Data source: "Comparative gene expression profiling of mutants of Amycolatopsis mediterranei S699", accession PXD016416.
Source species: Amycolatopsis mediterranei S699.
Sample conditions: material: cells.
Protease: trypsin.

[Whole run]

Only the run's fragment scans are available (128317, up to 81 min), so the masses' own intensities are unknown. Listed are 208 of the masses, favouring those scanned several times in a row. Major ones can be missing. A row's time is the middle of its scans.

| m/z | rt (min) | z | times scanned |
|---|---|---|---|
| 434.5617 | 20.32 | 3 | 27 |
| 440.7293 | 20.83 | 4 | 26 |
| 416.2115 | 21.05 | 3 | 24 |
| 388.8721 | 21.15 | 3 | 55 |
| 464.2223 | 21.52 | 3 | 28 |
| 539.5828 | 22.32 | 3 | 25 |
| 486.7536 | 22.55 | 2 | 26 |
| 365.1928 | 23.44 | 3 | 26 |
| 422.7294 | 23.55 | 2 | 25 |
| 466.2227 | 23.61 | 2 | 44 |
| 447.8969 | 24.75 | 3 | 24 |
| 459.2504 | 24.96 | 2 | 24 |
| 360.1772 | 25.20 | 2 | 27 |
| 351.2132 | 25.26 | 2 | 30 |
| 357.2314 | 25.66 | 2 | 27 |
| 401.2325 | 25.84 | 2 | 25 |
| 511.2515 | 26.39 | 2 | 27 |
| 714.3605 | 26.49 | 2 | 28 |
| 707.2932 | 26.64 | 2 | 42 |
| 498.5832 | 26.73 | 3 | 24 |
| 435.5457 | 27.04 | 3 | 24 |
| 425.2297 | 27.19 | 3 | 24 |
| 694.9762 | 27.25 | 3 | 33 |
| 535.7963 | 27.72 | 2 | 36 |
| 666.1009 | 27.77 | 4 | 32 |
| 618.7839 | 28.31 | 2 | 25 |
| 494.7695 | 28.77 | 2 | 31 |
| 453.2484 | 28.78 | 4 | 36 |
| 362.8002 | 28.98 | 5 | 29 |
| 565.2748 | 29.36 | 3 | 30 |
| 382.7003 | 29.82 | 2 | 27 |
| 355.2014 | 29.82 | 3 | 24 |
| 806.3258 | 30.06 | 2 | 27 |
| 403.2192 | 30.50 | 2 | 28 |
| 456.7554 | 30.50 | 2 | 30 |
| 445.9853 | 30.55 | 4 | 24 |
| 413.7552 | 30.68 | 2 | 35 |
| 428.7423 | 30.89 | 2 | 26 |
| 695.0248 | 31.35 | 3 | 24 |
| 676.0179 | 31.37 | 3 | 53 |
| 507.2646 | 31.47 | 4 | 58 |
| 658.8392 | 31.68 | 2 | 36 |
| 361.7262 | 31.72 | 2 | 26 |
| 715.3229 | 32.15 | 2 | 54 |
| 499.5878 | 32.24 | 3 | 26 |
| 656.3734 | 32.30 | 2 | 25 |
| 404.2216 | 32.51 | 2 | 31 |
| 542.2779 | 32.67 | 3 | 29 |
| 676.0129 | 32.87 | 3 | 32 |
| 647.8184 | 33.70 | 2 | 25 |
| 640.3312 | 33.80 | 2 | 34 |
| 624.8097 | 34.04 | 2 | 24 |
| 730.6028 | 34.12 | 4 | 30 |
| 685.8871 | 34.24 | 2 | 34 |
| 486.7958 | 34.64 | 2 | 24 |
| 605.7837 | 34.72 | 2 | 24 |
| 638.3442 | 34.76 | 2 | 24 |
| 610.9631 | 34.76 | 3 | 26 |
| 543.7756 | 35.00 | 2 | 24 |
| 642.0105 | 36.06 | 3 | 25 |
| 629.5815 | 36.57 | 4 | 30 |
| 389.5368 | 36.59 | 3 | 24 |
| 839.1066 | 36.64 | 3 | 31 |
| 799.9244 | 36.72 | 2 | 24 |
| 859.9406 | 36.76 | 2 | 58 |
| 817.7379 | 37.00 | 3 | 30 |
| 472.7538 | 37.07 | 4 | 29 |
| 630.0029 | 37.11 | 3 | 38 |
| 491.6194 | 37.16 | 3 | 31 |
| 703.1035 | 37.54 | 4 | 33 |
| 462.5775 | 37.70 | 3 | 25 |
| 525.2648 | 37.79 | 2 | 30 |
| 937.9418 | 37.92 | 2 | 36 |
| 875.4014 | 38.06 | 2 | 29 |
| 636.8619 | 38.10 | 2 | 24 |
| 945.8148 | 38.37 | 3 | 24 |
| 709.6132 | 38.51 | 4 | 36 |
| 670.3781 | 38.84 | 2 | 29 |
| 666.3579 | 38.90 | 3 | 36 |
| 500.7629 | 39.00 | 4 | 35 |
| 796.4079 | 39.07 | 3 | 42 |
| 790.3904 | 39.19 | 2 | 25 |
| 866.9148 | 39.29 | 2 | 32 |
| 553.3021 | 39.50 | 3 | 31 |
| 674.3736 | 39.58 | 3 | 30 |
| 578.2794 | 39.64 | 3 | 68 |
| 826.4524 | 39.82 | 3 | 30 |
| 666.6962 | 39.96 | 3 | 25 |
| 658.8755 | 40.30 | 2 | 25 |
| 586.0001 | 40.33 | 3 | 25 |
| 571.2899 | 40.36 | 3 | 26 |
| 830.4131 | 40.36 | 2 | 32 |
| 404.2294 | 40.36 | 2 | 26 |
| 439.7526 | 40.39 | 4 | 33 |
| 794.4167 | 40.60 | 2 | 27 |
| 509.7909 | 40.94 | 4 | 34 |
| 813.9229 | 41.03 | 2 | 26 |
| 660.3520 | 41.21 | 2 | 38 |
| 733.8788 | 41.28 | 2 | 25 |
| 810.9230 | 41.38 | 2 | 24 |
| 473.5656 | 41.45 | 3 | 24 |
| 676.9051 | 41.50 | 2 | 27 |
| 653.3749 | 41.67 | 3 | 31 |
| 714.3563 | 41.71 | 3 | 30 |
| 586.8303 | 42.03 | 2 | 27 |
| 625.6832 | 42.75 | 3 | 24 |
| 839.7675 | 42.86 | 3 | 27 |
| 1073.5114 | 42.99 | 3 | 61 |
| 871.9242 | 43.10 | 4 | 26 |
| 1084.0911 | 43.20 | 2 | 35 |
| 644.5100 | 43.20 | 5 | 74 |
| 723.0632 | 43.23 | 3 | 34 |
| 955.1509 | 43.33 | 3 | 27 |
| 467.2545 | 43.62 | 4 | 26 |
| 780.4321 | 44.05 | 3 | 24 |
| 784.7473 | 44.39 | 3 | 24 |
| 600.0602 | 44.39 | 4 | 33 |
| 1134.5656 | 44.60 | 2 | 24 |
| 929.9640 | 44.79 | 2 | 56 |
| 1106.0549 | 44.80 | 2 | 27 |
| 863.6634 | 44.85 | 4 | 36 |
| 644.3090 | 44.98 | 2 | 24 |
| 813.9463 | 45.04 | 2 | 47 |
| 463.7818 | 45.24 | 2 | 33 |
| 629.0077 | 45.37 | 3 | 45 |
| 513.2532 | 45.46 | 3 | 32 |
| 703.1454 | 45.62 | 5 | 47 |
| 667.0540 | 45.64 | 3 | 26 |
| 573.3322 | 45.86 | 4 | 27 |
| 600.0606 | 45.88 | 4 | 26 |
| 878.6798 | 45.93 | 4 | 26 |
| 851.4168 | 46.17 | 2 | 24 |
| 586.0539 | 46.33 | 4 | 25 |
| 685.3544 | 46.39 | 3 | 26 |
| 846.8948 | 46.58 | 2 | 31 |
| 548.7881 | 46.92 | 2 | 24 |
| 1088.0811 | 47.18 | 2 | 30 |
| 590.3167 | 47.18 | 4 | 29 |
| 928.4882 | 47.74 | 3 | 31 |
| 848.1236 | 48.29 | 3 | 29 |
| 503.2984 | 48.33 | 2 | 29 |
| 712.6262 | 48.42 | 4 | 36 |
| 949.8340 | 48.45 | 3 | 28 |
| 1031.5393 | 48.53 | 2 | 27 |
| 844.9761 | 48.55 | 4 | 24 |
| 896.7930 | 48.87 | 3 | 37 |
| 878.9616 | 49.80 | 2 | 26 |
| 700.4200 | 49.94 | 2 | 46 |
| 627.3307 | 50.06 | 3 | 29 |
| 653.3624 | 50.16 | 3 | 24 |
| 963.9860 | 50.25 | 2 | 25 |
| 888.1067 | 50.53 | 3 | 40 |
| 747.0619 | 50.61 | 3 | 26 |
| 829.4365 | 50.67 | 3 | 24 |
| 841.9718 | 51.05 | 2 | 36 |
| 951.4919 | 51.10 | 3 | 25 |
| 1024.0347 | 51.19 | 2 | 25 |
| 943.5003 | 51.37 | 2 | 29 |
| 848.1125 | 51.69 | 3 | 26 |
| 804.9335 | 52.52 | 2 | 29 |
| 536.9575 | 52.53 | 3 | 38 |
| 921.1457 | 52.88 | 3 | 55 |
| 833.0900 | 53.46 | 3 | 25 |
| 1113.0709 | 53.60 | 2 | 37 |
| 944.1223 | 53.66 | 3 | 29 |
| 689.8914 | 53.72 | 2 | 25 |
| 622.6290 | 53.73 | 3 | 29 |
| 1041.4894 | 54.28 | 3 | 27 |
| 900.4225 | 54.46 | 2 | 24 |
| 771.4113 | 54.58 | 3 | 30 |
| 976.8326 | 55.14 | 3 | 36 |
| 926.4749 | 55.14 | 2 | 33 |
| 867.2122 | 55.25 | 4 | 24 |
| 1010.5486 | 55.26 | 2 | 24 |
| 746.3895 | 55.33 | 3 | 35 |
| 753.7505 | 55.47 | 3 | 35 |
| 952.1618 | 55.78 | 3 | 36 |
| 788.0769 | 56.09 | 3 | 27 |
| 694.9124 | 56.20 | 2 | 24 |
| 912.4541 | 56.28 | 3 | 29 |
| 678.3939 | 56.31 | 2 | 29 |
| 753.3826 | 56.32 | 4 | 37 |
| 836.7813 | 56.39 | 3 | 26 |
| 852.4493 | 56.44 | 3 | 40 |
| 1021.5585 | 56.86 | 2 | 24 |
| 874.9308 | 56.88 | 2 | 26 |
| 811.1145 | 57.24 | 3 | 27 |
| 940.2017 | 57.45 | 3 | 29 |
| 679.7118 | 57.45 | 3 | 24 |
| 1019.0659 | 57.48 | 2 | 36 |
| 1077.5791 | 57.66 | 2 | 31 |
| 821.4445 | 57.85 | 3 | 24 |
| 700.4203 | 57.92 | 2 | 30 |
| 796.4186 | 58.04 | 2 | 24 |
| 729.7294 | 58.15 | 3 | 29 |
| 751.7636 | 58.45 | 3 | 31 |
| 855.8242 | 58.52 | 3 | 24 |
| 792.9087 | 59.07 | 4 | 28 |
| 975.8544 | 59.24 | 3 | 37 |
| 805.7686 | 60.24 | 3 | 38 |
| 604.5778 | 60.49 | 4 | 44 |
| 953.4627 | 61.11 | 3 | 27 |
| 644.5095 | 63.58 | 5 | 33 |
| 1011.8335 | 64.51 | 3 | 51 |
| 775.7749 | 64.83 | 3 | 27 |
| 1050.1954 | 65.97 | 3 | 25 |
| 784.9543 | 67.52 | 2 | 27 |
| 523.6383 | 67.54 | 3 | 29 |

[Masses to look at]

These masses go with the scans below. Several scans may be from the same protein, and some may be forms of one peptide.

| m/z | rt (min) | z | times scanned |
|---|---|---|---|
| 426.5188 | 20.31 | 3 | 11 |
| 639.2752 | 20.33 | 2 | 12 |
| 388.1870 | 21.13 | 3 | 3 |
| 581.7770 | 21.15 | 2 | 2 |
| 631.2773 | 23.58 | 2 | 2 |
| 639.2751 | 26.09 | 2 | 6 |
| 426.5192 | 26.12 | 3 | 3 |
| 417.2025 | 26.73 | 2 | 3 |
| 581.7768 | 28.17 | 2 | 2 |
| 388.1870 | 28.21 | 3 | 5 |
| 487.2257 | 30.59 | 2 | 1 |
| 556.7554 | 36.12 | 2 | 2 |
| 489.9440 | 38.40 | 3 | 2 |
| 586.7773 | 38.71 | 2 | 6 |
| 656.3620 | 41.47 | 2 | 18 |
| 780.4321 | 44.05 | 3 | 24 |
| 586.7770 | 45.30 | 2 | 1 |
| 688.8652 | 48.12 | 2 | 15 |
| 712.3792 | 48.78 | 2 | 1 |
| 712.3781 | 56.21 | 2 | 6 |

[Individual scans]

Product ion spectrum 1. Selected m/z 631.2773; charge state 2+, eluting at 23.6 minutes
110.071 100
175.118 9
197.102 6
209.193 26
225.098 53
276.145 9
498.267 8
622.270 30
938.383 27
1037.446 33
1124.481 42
Proposed peptides:
1) HSVSSAEEMER, 90%
From: F420-dependent glucose-6-phosphate dehydrogenase (fgd, A0A9R0NWI9)
Peak identities: 175.118 y1, 938.383 y8, 1037.446 y9, 1124.481 y10, 225.098 b2, 197.102 a2, 622.270 parent-H2O²⁺, 110.071 immonium H

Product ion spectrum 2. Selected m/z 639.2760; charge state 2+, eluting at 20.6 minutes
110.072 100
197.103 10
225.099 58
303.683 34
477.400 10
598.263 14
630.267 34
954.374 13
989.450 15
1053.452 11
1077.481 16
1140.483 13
Against scan 1, the neutral mass is about 16.00 Da heavier. The peaks in common include scan 1's b2. Shifted by that mass: scan 1's y8 to 954.374, y9 to 1053.452, y10 to 1140.483.
Proposed peptides:
1) HSVSSAEEM(+15.99)ER, 90%
From: F420-dependent glucose-6-phosphate dehydrogenase (fgd, A0A9R0NWI9)
Peak identities: 954.374 y8, 1053.452 y9, 1140.483 y10, 225.099 b2, 989.450 y9-CH4SO, 197.103 a2, 630.267 parent-H2O²⁺, 110.072 immonium H

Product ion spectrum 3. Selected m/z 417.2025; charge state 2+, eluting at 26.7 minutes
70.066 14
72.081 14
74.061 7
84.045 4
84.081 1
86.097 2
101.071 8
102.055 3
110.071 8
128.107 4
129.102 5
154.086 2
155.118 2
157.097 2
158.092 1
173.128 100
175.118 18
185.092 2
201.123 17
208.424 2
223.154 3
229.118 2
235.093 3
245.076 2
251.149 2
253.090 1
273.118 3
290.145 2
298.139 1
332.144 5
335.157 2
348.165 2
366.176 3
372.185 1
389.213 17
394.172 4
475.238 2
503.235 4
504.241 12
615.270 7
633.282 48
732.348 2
Proposed peptides:
1) TVEDVDR, 99%
From: F420-dependent glucose-6-phosphate dehydrogenase (fgd, A0A9R0NWI9)
Peak identities: 175.118 y1, 290.145 y2, 389.213 y3, 504.241 y4, 633.282 y5, 732.348 y6, 201.123 b2, 158.092 y1-NH3, 273.118 y2-NH3, 372.185 y3-NH3, 615.270 y5-H2O, 74.061 a1, 173.128 a2, 229.118 internal VE, 245.076 internal ED, 72.081 immonium V, 84.045 immonium E-H2O, 102.055 immonium E

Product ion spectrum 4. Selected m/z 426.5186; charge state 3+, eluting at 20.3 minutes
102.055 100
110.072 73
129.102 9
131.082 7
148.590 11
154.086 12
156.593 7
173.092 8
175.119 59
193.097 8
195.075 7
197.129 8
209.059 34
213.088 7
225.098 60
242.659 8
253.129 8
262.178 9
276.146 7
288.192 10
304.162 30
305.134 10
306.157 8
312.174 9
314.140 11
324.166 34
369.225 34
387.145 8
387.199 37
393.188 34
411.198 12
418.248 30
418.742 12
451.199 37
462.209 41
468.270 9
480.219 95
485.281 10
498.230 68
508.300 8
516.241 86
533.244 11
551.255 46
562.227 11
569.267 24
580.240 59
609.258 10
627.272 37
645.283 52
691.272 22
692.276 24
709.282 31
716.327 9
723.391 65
Proposed peptides:
1) HSVSSAEEM(+15.99)ER, 99%
From: F420-dependent glucose-6-phosphate dehydrogenase (fgd, A0A9R0NWI9)
Peak identities: 175.119 y1, 304.162 y2, 451.199 y3, 580.240 y4, 709.282 y5, 225.098 b2, 324.166 b3, 411.198 b4, 498.230 b5, 569.267 b6, 387.199 y3-CH4SO, 516.241 y4-CH4SO, 562.227 y4-H2O, 645.283 y5-CH4SO, 691.272 y5-H2O, 306.157 b3-H2O, 393.188 b4-H2O, 480.219 b5-H2O, 551.255 b6-H2O, 102.055 immonium E, 110.072 immonium H

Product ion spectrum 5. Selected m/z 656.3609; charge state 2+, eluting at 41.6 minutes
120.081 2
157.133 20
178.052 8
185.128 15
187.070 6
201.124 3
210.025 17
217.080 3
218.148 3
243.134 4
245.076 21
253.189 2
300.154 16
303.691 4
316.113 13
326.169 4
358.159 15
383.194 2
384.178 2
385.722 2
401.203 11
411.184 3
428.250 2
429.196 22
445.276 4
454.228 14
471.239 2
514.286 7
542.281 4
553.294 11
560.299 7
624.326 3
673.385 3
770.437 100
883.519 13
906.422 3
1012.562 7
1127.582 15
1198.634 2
Proposed peptides:
1) LADELPIDQVAK, 99%
From: F420-dependent glucose-6-phosphate dehydrogenase (fgd, A0A9R0NWI9)
Peak identities: 218.148 y2, 445.276 y4, 560.299 y5, 673.385 y6, 770.437 y7, 385.722 y7²⁺, 883.519 y8, 1012.562 y9, 1127.582 y10, 1198.634 y11, 185.128 b2, 300.154 b3, 429.196 b4, 542.281 b5, 201.124 y2-NH3, 428.250 y4-NH3, 411.184 b4-H2O, 157.133 a2, 401.203 a4, 514.286 a5, 187.070 internal AD, 217.080 internal DE-CO, 243.134 internal EL, 245.076 internal DE, 316.113 internal ADE, 326.169 internal PID, 358.159 internal DEL, 454.228 internal PIDQ, 553.294 internal PIDQV

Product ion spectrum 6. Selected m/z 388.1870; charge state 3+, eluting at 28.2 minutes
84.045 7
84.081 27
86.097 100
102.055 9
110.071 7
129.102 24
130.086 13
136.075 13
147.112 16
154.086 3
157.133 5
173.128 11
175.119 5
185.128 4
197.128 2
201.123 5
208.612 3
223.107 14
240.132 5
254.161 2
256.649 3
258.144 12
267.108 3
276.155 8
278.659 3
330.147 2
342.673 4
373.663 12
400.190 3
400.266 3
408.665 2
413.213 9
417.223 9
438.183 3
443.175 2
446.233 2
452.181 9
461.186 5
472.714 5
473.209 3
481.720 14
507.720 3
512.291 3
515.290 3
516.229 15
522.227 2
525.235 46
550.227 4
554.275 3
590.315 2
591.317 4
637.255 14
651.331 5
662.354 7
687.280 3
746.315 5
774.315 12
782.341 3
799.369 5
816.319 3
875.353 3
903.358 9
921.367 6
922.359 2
Proposed peptides:
1) LSYDRDHEK, 99%
From: F420-dependent glucose-6-phosphate dehydrogenase (fgd, A0A9R0NWI9)
Peak identities: 147.112 y1, 276.155 y2, 413.213 y3, 342.673 y5²⁺, 799.369 y6, 400.190 y6²⁺, 481.720 y7²⁺, 525.235 y8²⁺, 201.123 b2, 129.102 y1-H2O, 130.086 y1-NH3, 258.144 y2-H2O, 782.341 y6-NH3, 472.714 y7-H2O²⁺, 473.209 y7-NH3²⁺, 516.229 y8-H2O²⁺, 173.128 a2, 267.108 internal HE, 522.227 internal SYDR, 550.227 internal YDRD, 84.045 immonium E-H2O, 84.081 immonium K-NH3, 86.097 immonium L/I, 102.055 immonium E, 110.071 immonium H, 136.075 immonium Y

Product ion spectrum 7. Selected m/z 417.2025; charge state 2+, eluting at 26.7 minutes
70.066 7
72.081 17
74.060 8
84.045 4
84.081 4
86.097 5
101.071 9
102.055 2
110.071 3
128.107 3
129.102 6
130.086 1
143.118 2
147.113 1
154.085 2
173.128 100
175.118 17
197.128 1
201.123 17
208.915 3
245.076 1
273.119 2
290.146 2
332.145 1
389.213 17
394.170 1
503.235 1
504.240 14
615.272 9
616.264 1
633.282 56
The same precursor as scan 3 and at about the same time. The peaks in common include that scan's b2, y1, y2, y3, y4 and y5.
Proposed peptides:
1) TVEDVDR, 99%
From: F420-dependent glucose-6-phosphate dehydrogenase (fgd, A0A9R0NWI9)
Peak identities: 175.118 y1, 290.146 y2, 389.213 y3, 504.240 y4, 633.282 y5, 201.123 b2, 273.119 y2-NH3, 615.272 y5-H2O, 74.060 a1, 173.128 a2, 245.076 internal ED, 72.081 immonium V, 84.045 immonium E-H2O, 102.055 immonium E

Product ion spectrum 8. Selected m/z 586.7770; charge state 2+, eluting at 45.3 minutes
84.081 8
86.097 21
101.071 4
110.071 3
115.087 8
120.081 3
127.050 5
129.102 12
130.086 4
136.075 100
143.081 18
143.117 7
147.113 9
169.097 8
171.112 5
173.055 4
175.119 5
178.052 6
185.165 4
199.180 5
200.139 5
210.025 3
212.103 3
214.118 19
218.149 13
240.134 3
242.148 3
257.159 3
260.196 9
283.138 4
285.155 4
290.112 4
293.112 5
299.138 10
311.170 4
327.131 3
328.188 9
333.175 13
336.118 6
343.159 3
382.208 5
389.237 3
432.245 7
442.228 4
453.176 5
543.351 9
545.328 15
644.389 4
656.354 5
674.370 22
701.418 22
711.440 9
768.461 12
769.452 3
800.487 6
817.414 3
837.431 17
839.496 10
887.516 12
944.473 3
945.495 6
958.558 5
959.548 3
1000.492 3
Proposed peptides:
1) GDYYELVDAK, 99%
From: F420-dependent glucose-6-phosphate dehydrogenase (fgd, A0A9R0NWI9)
Peak identities: 147.113 y1, 218.149 y2, 333.175 y3, 432.245 y4, 545.328 y5, 674.370 y6, 837.431 y7, 1000.492 y8, 173.055 b2, 336.118 b3, 129.102 y1-H2O, 130.086 y1-NH3, 200.139 y2-H2O, 656.354 y6-H2O, 293.112 internal YE, 299.138 internal YY-CO, 327.131 internal YY, 328.188 internal LVD, 84.081 immonium K-NH3, 86.097 immonium L/I, 136.075 immonium Y
Probably co-isolated: GLYAGPAPIVSK, 2+, precursor 586.84. Ions: 171.112 b2, 543.351 y5, 711.440 y7, 768.461 y8, 839.496 y9

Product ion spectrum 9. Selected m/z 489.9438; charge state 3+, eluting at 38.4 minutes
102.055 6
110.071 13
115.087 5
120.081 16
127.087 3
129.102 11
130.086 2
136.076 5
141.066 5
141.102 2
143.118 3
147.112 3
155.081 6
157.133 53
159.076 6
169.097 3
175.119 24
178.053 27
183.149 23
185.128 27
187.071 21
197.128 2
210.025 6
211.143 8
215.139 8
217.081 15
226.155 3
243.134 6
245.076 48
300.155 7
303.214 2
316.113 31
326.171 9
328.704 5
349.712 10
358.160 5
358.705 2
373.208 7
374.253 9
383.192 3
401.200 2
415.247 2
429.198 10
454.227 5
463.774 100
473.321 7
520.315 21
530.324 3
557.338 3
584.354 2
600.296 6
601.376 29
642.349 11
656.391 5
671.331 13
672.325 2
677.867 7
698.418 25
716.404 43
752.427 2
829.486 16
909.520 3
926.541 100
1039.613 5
Compared with scan 5, this peptide measures about 156.10 Da heavier. The peaks in common include that scan's b2, b3 and b4. Shifted by that mass: that scan's y2 to 374.253 (y3 here), y4 to 601.376 (y5 here), y5 to 716.404 (y6 here), y6 to 829.486 (y7 here), y7 to 926.541 (y8 here).
Proposed peptides:
1) LADELPIDQVAKR, 99%
From: F420-dependent glucose-6-phosphate dehydrogenase (fgd, A0A9R0NWI9)
Peak identities: 175.119 y1, 303.214 y2, 374.253 y3, 473.321 y4, 601.376 y5, 716.404 y6, 358.705 y6²⁺, 829.486 y7, 415.247 y7²⁺, 926.541 y8, 463.774 y8²⁺, 520.315 y9²⁺, 642.349 y11²⁺, 677.867 y12²⁺, 185.128 b2, 300.155 b3, 429.198 b4, 584.354 y5-NH3, 909.520 y8-NH3, 157.133 a2, 401.200 a4, 159.076 internal AD-CO, 183.149 internal LP-CO, 187.071 internal AD, 211.143 internal LP, 215.139 internal EL-CO, 217.081 internal DE-CO, 243.134 internal EL, 245.076 internal DE, 316.113 internal ADE, 326.171 internal PID, 358.160 internal DEL, 454.227 internal PIDQ, 102.055 immonium E

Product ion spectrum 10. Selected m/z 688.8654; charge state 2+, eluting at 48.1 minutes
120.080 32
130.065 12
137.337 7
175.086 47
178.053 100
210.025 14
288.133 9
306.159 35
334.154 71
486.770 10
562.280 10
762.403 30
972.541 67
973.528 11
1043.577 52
Proposed peptides:
1) FWAPLSLSAEQK, 90%
From: F420-dependent glucose-6-phosphate dehydrogenase (fgd, A0A9R0NWI9)
Peak identities: 562.280 y5, 762.403 y7, 972.541 y9, 486.770 y9²⁺, 1043.577 y10, 334.154 b2, 973.528 b9, 306.159 a2, 120.080 immonium F

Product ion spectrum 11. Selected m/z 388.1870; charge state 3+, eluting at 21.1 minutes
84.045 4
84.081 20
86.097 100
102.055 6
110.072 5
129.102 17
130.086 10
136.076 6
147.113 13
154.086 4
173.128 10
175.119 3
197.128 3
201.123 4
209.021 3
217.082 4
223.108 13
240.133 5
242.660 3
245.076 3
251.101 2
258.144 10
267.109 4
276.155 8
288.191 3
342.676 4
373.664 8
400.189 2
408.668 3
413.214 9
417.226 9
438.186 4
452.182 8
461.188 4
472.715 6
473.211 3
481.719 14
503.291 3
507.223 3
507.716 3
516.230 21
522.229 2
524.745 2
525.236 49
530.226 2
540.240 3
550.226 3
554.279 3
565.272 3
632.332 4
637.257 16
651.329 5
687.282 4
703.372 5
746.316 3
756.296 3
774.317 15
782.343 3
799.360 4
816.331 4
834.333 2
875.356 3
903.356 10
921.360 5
Same precursor as scan 6, but 7 min earlier. Shared peaks include that scan's b2, y1, y2, y3, y5²⁺, y6²⁺, y7²⁺ and y8²⁺.
Proposed peptides:
1) LSYDRDHEK, 99%
From: F420-dependent glucose-6-phosphate dehydrogenase (fgd, A0A9R0NWI9)
Peak identities: 147.113 y1, 276.155 y2, 413.214 y3, 342.676 y5²⁺, 400.189 y6²⁺, 481.719 y7²⁺, 525.236 y8²⁺, 201.123 b2, 129.102 y1-H2O, 130.086 y1-NH3, 258.144 y2-H2O, 782.343 y6-NH3, 472.715 y7-H2O²⁺, 473.211 y7-NH3²⁺, 516.230 y8-H2O²⁺, 173.128 a2, 223.108 internal SY-CO, 251.101 internal SY, 267.109 internal HE, 522.229 internal SYDR, 550.226 internal YDRD, 84.045 immonium E-H2O, 84.081 immonium K-NH3, 86.097 immonium L/I, 102.055 immonium E, 110.072 immonium H, 136.076 immonium Y

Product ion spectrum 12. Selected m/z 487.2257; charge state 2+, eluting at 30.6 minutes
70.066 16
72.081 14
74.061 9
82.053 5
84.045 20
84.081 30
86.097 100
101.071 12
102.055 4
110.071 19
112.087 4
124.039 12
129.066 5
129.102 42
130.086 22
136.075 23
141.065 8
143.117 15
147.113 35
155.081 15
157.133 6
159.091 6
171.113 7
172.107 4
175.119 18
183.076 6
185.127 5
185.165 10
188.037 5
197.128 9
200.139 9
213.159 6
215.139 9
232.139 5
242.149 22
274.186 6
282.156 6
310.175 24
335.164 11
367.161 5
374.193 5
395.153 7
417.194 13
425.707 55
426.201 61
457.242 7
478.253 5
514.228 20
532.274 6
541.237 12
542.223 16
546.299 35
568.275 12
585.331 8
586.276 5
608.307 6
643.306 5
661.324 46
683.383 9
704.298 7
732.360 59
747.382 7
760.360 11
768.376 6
Proposed peptides: not identified

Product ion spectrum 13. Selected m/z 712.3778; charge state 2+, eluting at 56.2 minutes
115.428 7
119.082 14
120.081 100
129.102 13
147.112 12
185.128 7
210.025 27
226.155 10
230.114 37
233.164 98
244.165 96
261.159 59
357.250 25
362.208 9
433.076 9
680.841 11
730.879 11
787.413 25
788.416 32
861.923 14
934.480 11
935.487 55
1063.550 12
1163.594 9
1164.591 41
Proposed peptides:
1) FLTQFSEDVLPK, 99%
From: F420-dependent glucose-6-phosphate dehydrogenase (fgd, A0A9R0NWI9)
Peak identities: 147.112 y1, 244.165 y2, 357.250 y3, 787.413 y7, 934.480 y8, 1163.594 y10, 261.159 b2, 362.208 b3, 129.102 y1-H2O, 226.155 y2-H2O, 233.164 a2, 230.114 internal TQ, 120.081 immonium F

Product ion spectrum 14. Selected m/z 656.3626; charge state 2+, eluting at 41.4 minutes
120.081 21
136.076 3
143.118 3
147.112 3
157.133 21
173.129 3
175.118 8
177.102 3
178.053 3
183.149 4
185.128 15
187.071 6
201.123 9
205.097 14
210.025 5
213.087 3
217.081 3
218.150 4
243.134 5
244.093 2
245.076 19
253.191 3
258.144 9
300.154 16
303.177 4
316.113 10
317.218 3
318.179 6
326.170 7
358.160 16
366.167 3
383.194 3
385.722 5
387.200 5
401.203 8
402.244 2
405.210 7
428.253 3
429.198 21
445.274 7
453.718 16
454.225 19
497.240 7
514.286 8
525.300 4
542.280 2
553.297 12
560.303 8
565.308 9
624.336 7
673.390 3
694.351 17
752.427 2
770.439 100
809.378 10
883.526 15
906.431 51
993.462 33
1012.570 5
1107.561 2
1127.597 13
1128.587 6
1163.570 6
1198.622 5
The same precursor as scan 5 and at about the same time. Shared peaks include that scan's y5, y6, y7, y7²⁺, y8, y9, y10 and y11.
Proposed peptides:
1) LADELPIDQVAK, 99%
From: F420-dependent glucose-6-phosphate dehydrogenase (fgd, A0A9R0NWI9)
Peak identities: 147.112 y1, 218.150 y2, 317.218 y3, 445.274 y4, 560.303 y5, 673.390 y6, 770.439 y7, 385.722 y7²⁺, 883.526 y8, 1012.570 y9, 1127.597 y10, 1198.622 y11, 185.128 b2, 300.154 b3, 429.198 b4, 542.280 b5, 752.427 b7, 201.123 y2-NH3, 428.253 y4-NH3, 157.133 a2, 401.203 a4, 514.286 a5, 316.113 internal ADE, 326.170 internal PID, 358.160 internal DEL, 454.225 internal PIDQ, 553.297 internal PIDQV, 624.336 internal PIDQVA
Probably co-isolated: FGISPDEYVQR, 2+, precursor 655.82. Ions: 175.118 y1, 205.097 b2, 303.177 y2, 318.179 b3, 402.244 y3, 405.210 b4, 565.308 y4, 694.351 y5, 809.378 y6, 906.431 y7, 993.462 y8, 1163.570 y10

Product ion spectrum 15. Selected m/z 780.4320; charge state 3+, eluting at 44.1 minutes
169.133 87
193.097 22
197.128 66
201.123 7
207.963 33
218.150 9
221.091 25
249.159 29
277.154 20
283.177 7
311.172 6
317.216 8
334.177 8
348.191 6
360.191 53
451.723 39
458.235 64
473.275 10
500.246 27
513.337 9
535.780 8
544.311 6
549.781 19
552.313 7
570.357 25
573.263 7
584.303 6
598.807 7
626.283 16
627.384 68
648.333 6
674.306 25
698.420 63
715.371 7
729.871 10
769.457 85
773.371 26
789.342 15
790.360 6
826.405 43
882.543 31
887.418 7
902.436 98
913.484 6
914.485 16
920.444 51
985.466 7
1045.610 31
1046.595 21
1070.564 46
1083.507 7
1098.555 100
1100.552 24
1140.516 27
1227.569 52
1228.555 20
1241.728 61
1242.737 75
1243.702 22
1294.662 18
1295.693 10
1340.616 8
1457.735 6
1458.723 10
Proposed peptides:
1) IYDRPEQPVPVYIAAGGPVVAK, 99%
From: F420-dependent glucose-6-phosphate dehydrogenase (fgd, A0A9R0NWI9)
Peak identities: 218.150 y2, 317.216 y3, 513.337 y5, 570.357 y6, 627.384 y7, 698.420 y8, 769.457 y9, 882.543 y10, 1045.610 y11, 1241.728 y13, 277.154 b2, 902.436 b7, 451.723 b7²⁺, 500.246 b8²⁺, 1098.555 b9, 549.781 b9²⁺, 1294.662 b11, 1457.735 b12, 201.123 y2-NH3, 249.159 a2, 1070.564 a9, 169.133 internal PV-CO, 197.128 internal PV, 311.172 internal GGPV, 348.191 internal YIA, 360.191 internal PVY, 473.275 internal PVYI, 544.311 internal PVYIA, 648.333 internal PEQPVP, 1242.737 y13 M+1

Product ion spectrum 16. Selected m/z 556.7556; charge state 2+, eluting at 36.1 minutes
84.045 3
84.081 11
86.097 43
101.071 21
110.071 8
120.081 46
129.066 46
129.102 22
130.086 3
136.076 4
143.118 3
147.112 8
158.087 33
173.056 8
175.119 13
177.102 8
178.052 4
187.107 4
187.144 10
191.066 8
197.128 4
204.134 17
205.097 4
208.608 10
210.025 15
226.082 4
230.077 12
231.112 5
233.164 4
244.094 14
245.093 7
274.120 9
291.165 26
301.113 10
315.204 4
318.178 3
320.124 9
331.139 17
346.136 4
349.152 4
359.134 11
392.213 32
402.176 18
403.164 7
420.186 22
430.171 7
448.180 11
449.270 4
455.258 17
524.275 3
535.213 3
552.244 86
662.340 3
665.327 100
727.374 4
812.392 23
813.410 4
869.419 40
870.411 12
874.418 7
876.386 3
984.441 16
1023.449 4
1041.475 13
Proposed peptides:
1) AGDGFIC(+57.02)TSGK, 99%
From: F420-dependent glucose-6-phosphate dehydrogenase (fgd, A0A9R0NWI9)
Peak identities: 147.112 y1, 204.134 y2, 291.165 y3, 392.213 y4, 552.244 y5, 665.327 y6, 812.392 y7, 869.419 y8, 984.441 y9, 1041.475 y10, 129.066 b2, 244.094 b3, 301.113 b4, 448.180 b5, 129.102 y1-H2O, 130.086 y1-NH3, 187.107 y2-NH3, 535.213 y5-NH3, 1023.449 y10-H2O, 226.082 b3-H2O, 430.171 b5-H2O, 101.071 a2, 420.186 a5, 173.056 internal GD, 177.102 internal GF-CO, 205.097 internal GF, 230.077 internal GDG, 274.120 internal IC(+57.02), 318.178 internal GFI, 320.124 internal DGF, 84.081 immonium K-NH3, 86.097 immonium L/I, 120.081 immonium F

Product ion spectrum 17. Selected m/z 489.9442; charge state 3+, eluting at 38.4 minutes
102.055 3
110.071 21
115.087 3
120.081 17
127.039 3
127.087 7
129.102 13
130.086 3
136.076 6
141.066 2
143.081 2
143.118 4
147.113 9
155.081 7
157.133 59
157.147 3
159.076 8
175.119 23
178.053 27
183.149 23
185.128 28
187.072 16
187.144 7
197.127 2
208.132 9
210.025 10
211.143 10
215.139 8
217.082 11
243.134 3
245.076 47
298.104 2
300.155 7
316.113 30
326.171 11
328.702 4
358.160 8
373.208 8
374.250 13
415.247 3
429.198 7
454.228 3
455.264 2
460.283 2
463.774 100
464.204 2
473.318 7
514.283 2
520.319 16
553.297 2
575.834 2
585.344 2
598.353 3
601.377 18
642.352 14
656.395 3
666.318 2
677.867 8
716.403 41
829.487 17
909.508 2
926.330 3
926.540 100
Same precursor as scan 9 and at about the same time. The peaks in common include scan 9's y6, y7, y7²⁺, y8, y8²⁺, y9²⁺, y11²⁺ and y12²⁺.
Proposed peptides:
1) LADELPIDQVAKR, 99%
From: F420-dependent glucose-6-phosphate dehydrogenase (fgd, A0A9R0NWI9)
Peak identities: 175.119 y1, 374.250 y3, 473.318 y4, 601.377 y5, 716.403 y6, 829.487 y7, 415.247 y7²⁺, 926.540 y8, 463.774 y8²⁺, 520.319 y9²⁺, 642.352 y11²⁺, 677.867 y12²⁺, 185.128 b2, 300.155 b3, 429.198 b4, 909.508 y8-NH3, 455.264 y8-NH3²⁺, 575.834 y10-H2O²⁺, 157.133 a2, 159.076 internal AD-CO, 183.149 internal LP-CO, 187.072 internal AD, 211.143 internal LP, 215.139 internal EL-CO, 217.082 internal DE-CO, 243.134 internal EL, 245.076 internal DE, 298.104 internal ADE-H2O, 316.113 internal ADE, 326.171 internal PID, 358.160 internal DEL, 454.228 internal PIDQ, 553.297 internal PIDQV, 102.055 immonium E

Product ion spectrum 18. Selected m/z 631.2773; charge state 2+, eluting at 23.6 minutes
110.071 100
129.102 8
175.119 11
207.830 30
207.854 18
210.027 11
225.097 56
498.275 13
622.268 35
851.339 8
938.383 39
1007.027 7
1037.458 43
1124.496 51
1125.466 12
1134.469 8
The same precursor as scan 1 and at about the same time. The peaks in common include scan 1's b2, y1, y8, y9 and y10.
Proposed peptides:
1) HSVSSAEEMER, 90%
From: F420-dependent glucose-6-phosphate dehydrogenase (fgd, A0A9R0NWI9)
Peak identities: 175.119 y1, 938.383 y8, 1037.458 y9, 1124.496 y10, 225.097 b2, 622.268 parent-H2O²⁺, 110.071 immonium H

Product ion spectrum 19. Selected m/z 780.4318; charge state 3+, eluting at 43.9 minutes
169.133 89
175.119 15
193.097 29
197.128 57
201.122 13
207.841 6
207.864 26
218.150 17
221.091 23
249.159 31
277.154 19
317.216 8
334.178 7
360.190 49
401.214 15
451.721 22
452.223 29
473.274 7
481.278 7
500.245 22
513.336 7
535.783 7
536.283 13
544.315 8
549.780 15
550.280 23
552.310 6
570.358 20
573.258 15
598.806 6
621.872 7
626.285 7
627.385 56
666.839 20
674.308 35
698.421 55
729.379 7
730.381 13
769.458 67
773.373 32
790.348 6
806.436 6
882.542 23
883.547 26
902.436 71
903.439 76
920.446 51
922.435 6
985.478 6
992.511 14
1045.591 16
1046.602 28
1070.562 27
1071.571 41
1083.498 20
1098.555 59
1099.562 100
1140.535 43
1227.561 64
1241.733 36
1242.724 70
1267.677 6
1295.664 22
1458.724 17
The same precursor as scan 15 and at about the same time. Recurring here: scan 15's y5, y6, y7, y8, y9, y10, y11 and y13.
Proposed peptides:
1) IYDRPEQPVPVYIAAGGPVVAK, 99%
From: F420-dependent glucose-6-phosphate dehydrogenase (fgd, A0A9R0NWI9)
Peak identities: 218.150 y2, 317.216 y3, 513.336 y5, 570.358 y6, 627.385 y7, 698.421 y8, 769.458 y9, 882.542 y10, 1045.591 y11, 1241.733 y13, 277.154 b2, 902.436 b7, 451.721 b7²⁺, 500.245 b8²⁺, 1098.555 b9, 549.780 b9²⁺, 729.379 b12²⁺, 201.122 y2-NH3, 249.159 a2, 1070.562 a9, 360.190 internal PVY, 473.274 internal PVYI, 544.315 internal PVYIA, 883.547 y10 M+1, 903.439 b7 M+1

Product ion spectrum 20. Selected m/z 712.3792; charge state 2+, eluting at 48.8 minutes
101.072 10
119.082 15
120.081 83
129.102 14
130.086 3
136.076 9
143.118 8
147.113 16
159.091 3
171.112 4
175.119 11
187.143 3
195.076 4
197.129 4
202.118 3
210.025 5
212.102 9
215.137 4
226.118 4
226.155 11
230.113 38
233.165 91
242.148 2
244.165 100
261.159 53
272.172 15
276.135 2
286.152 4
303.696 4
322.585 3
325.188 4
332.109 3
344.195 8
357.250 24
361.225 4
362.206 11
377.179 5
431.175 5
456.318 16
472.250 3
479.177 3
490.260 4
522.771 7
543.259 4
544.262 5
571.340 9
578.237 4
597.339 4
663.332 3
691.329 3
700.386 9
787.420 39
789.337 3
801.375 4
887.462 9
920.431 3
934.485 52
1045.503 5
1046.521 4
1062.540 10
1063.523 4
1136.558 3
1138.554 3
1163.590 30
Same precursor as scan 13, but 7 min earlier. Recurring here: that scan's b2, b3, y1, y2, y3, y7, y8 and y10.
Proposed peptides:
1) FLTQFSEDVLPK, 99%
From: F420-dependent glucose-6-phosphate dehydrogenase (fgd, A0A9R0NWI9)
Peak identities: 147.113 y1, 244.165 y2, 357.250 y3, 456.318 y4, 571.340 y5, 700.386 y6, 787.420 y7, 934.485 y8, 1062.540 y9, 1163.590 y10, 261.159 b2, 362.206 b3, 490.260 b4, 129.102 y1-H2O, 130.086 y1-NH3, 226.155 y2-H2O, 522.771 y9-H2O²⁺, 344.195 b3-H2O, 472.250 b4-H2O, 233.165 a2, 187.143 internal LT-CO, 197.129 internal LT-H2O, 202.118 internal TQ-CO, 212.102 internal TQ-H2O, 215.137 internal LT, 230.113 internal TQ, 276.135 internal QF, 332.109 internal SED, 377.179 internal TQF, 431.175 internal SEDV, 479.177 internal FSED, 101.072 immonium Q, 120.081 immonium F

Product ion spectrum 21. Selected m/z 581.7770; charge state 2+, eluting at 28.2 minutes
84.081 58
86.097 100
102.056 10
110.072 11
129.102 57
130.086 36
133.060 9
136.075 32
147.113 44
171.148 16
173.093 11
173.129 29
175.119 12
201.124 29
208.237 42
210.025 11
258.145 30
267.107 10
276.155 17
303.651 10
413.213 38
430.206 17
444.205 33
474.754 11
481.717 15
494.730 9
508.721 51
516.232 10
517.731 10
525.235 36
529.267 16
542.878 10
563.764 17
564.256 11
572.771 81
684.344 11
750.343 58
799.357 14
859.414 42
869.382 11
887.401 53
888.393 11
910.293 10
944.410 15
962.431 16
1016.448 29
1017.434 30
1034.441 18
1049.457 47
The same neutral mass as scan 6, at another charge and at about the same time. Recurring here: scan 6's b2, y1, y2, y3, y6, y7²⁺ and y8²⁺.
Proposed peptides:
1) LSYDRDHEK, 99%
From: F420-dependent glucose-6-phosphate dehydrogenase (fgd, A0A9R0NWI9)
Peak identities: 147.113 y1, 276.155 y2, 413.213 y3, 684.344 y5, 799.357 y6, 962.431 y7, 481.717 y7²⁺, 1049.457 y8, 525.235 y8²⁺, 201.124 b2, 750.343 b6, 887.401 b7, 444.205 b7²⁺, 1016.448 b8, 508.721 b8²⁺, 129.102 y1-H2O, 130.086 y1-NH3, 258.145 y2-H2O, 944.410 y7-H2O, 516.232 y8-H2O²⁺, 869.382 b7-H2O, 173.129 a2, 572.771 parent-H2O²⁺, 267.107 internal HE, 84.081 immonium K-NH3, 86.097 immonium L/I, 102.056 immonium E, 110.072 immonium H, 136.075 immonium Y

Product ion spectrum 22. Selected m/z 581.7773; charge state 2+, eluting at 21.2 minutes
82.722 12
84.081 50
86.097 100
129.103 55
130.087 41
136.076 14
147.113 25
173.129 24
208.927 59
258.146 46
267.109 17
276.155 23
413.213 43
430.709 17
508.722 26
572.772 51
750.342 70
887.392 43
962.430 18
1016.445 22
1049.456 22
The same precursor as scan 21, but 7 min earlier. Shared peaks include scan 21's b7, b8, b8²⁺, y1, y2, y3, y7 and y8.
Proposed peptides:
1) LSYDRDHEK, 98%
From: F420-dependent glucose-6-phosphate dehydrogenase (fgd, A0A9R0NWI9)
Peak identities: 147.113 y1, 276.155 y2, 413.213 y3, 962.430 y7, 1049.456 y8, 750.342 b6, 887.392 b7, 1016.445 b8, 508.722 b8²⁺, 129.103 y1-H2O, 130.087 y1-NH3, 258.146 y2-H2O, 173.129 a2, 572.772 parent-H2O²⁺, 267.109 internal HE, 84.081 immonium K-NH3, 86.097 immonium L/I, 136.076 immonium Y

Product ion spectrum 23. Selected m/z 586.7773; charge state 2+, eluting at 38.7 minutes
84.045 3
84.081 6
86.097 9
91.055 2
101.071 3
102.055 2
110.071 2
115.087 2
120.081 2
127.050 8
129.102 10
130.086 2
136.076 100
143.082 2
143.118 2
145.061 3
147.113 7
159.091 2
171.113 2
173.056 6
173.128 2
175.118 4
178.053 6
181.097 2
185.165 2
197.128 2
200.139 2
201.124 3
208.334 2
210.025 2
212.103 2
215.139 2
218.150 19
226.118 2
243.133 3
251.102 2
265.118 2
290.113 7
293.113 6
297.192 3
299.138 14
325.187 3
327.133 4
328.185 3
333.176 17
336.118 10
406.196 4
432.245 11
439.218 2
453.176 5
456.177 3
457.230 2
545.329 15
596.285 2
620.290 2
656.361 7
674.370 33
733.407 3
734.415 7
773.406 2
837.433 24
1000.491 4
Same precursor as scan 8, but 7 min earlier. Shared peaks include that scan's y1, y2, y3, y4, y5, y6, y7 and y8.
Proposed peptides:
1) GDYYELVDAK, 99%
From: F420-dependent glucose-6-phosphate dehydrogenase (fgd, A0A9R0NWI9)
Peak identities: 147.113 y1, 218.150 y2, 333.176 y3, 432.245 y4, 545.329 y5, 674.370 y6, 837.433 y7, 1000.491 y8, 173.056 b2, 336.118 b3, 129.102 y1-H2O, 130.086 y1-NH3, 200.139 y2-H2O, 201.124 y2-NH3, 656.361 y6-H2O, 145.061 a2, 215.139 internal EL-CO, 243.133 internal EL, 265.118 internal YE-CO, 293.113 internal YE, 299.138 internal YY-CO, 327.133 internal YY, 328.185 internal LVD, 406.196 internal YEL, 456.177 internal YYE, 457.230 internal ELVD, 84.045 immonium E-H2O, 84.081 immonium K-NH3, 86.097 immonium L/I, 102.055 immonium E, 136.076 immonium Y

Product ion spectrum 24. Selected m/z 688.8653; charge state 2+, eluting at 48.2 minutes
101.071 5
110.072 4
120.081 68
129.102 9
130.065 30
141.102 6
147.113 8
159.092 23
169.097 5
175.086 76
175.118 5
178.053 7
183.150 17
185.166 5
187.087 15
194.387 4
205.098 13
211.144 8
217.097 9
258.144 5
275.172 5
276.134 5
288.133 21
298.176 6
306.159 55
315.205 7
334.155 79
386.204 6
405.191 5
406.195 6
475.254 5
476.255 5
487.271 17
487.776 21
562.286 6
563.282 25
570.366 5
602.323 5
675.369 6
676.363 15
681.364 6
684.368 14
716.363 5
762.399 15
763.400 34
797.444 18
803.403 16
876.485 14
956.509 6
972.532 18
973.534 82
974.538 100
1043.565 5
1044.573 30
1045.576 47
Same precursor as scan 10 and at about the same time. Recurring here: scan 10's b2, b9, y5, y7, y9 and y10.
Proposed peptides:
1) FWAPLSLSAEQK, 99%
From: F420-dependent glucose-6-phosphate dehydrogenase (fgd, A0A9R0NWI9)
Peak identities: 147.113 y1, 275.172 y2, 475.254 y4, 562.286 y5, 675.369 y6, 762.399 y7, 972.532 y9, 1043.565 y10, 334.155 b2, 405.191 b3, 973.534 b9, 129.102 y1-H2O, 258.144 y2-NH3, 386.204 y3-H2O, 797.444 b7-H2O, 306.159 a2, 298.176 internal PLS, 101.071 immonium Q, 120.081 immonium F, 159.092 immonium W, 974.538 b9 M+1

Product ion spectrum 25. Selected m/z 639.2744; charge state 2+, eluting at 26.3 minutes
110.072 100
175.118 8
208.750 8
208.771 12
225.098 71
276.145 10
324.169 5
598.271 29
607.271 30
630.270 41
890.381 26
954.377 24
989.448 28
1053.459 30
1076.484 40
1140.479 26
The same neutral mass as scan 4, at another charge, but 6 min later. Recurring here: scan 4's b2, b3 and y1.
Proposed peptides:
1) HSVSSAEEM(+15.99)ER, 90%
From: F420-dependent glucose-6-phosphate dehydrogenase (fgd, A0A9R0NWI9)
Peak identities: 175.118 y1, 954.377 y8, 1053.459 y9, 1140.479 y10, 225.098 b2, 324.169 b3, 890.381 y8-CH4SO, 989.448 y9-CH4SO, 1076.484 y10-CH4SO, 607.271 parent-CH4SO²⁺, 630.270 parent-H2O²⁺, 110.072 immonium H

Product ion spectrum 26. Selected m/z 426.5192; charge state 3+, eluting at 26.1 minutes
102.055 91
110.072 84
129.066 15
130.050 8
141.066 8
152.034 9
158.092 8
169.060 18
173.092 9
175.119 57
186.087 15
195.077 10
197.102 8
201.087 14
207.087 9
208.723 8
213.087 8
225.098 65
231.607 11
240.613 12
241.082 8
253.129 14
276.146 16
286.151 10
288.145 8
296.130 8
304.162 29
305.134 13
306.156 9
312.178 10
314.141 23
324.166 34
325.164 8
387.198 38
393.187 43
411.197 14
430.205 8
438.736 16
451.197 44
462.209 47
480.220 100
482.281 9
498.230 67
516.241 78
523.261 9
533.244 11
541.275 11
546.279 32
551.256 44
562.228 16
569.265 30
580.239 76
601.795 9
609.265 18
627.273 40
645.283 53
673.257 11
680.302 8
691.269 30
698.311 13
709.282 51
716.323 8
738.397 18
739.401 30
Same neutral mass as scan 25, at another charge and at about the same time. Recurring here: that scan's b2, b3 and y1.
Proposed peptides:
1) HSVSSAEEM(+15.99)ER, 99%
From: F420-dependent glucose-6-phosphate dehydrogenase (fgd, A0A9R0NWI9)
Peak identities: 175.119 y1, 304.162 y2, 451.197 y3, 580.239 y4, 709.282 y5, 225.098 b2, 324.166 b3, 411.197 b4, 498.230 b5, 569.265 b6, 698.311 b7, 158.092 y1-NH3, 286.151 y2-H2O, 387.198 y3-CH4SO, 516.241 y4-CH4SO, 562.228 y4-H2O, 645.283 y5-CH4SO, 691.269 y5-H2O, 716.323 y6-CH4SO, 207.087 b2-H2O, 306.156 b3-H2O, 393.187 b4-H2O, 480.220 b5-H2O, 240.613 b5-H2O²⁺, 551.256 b6-H2O, 680.302 b7-H2O, 197.102 a2, 541.275 a6, 173.092 internal AE-CO, 201.087 internal AE, 102.055 immonium E, 110.072 immonium H

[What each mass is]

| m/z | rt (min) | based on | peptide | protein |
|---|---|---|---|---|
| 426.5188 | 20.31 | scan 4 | HSVSSAEEM(+15.99)ER | fgd |
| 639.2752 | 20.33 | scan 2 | HSVSSAEEM(+15.99)ER | fgd |
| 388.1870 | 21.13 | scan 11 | LSYDRDHEK | fgd |
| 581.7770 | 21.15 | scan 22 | LSYDRDHEK | fgd |
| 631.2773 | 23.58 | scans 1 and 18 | HSVSSAEEMER | fgd |
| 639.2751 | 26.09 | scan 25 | HSVSSAEEM(+15.99)ER | fgd |
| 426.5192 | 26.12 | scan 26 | HSVSSAEEM(+15.99)ER | fgd |
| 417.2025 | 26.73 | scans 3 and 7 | TVEDVDR | fgd |
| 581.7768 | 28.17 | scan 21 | LSYDRDHEK | fgd |
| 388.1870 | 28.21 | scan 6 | LSYDRDHEK | fgd |
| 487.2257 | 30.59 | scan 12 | unknown | - |
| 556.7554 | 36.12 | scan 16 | AGDGFIC(+57.02)TSGK | fgd |
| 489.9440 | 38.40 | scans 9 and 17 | LADELPIDQVAKR | fgd |
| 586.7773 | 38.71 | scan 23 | GDYYELVDAK | fgd |
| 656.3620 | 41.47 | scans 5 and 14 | LADELPIDQVAK | fgd |
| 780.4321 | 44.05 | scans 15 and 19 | IYDRPEQPVPVYIAAGGPVVAK | fgd |
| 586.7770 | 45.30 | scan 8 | GDYYELVDAK | fgd |
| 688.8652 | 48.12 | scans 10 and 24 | FWAPLSLSAEQK | fgd |
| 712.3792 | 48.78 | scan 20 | FLTQFSEDVLPK | fgd |
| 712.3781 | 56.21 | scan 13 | FLTQFSEDVLPK | fgd |

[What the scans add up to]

- Scans 1, 2, 3, 4, 5, 6, 7, 8, 9, 10, 11, 13, 14, 15, 16, 17, 18, 19, 20, 21, 22, 23, 24, 25 and 26: 10 peptides of F420-dependent glucose-6-phosphate dehydrogenase (fgd, A0A9R0NWI9). These scans cover residues 149-180, 185-195, 218-224, 230-238, 245-280 and 317-328 of its 333 residues.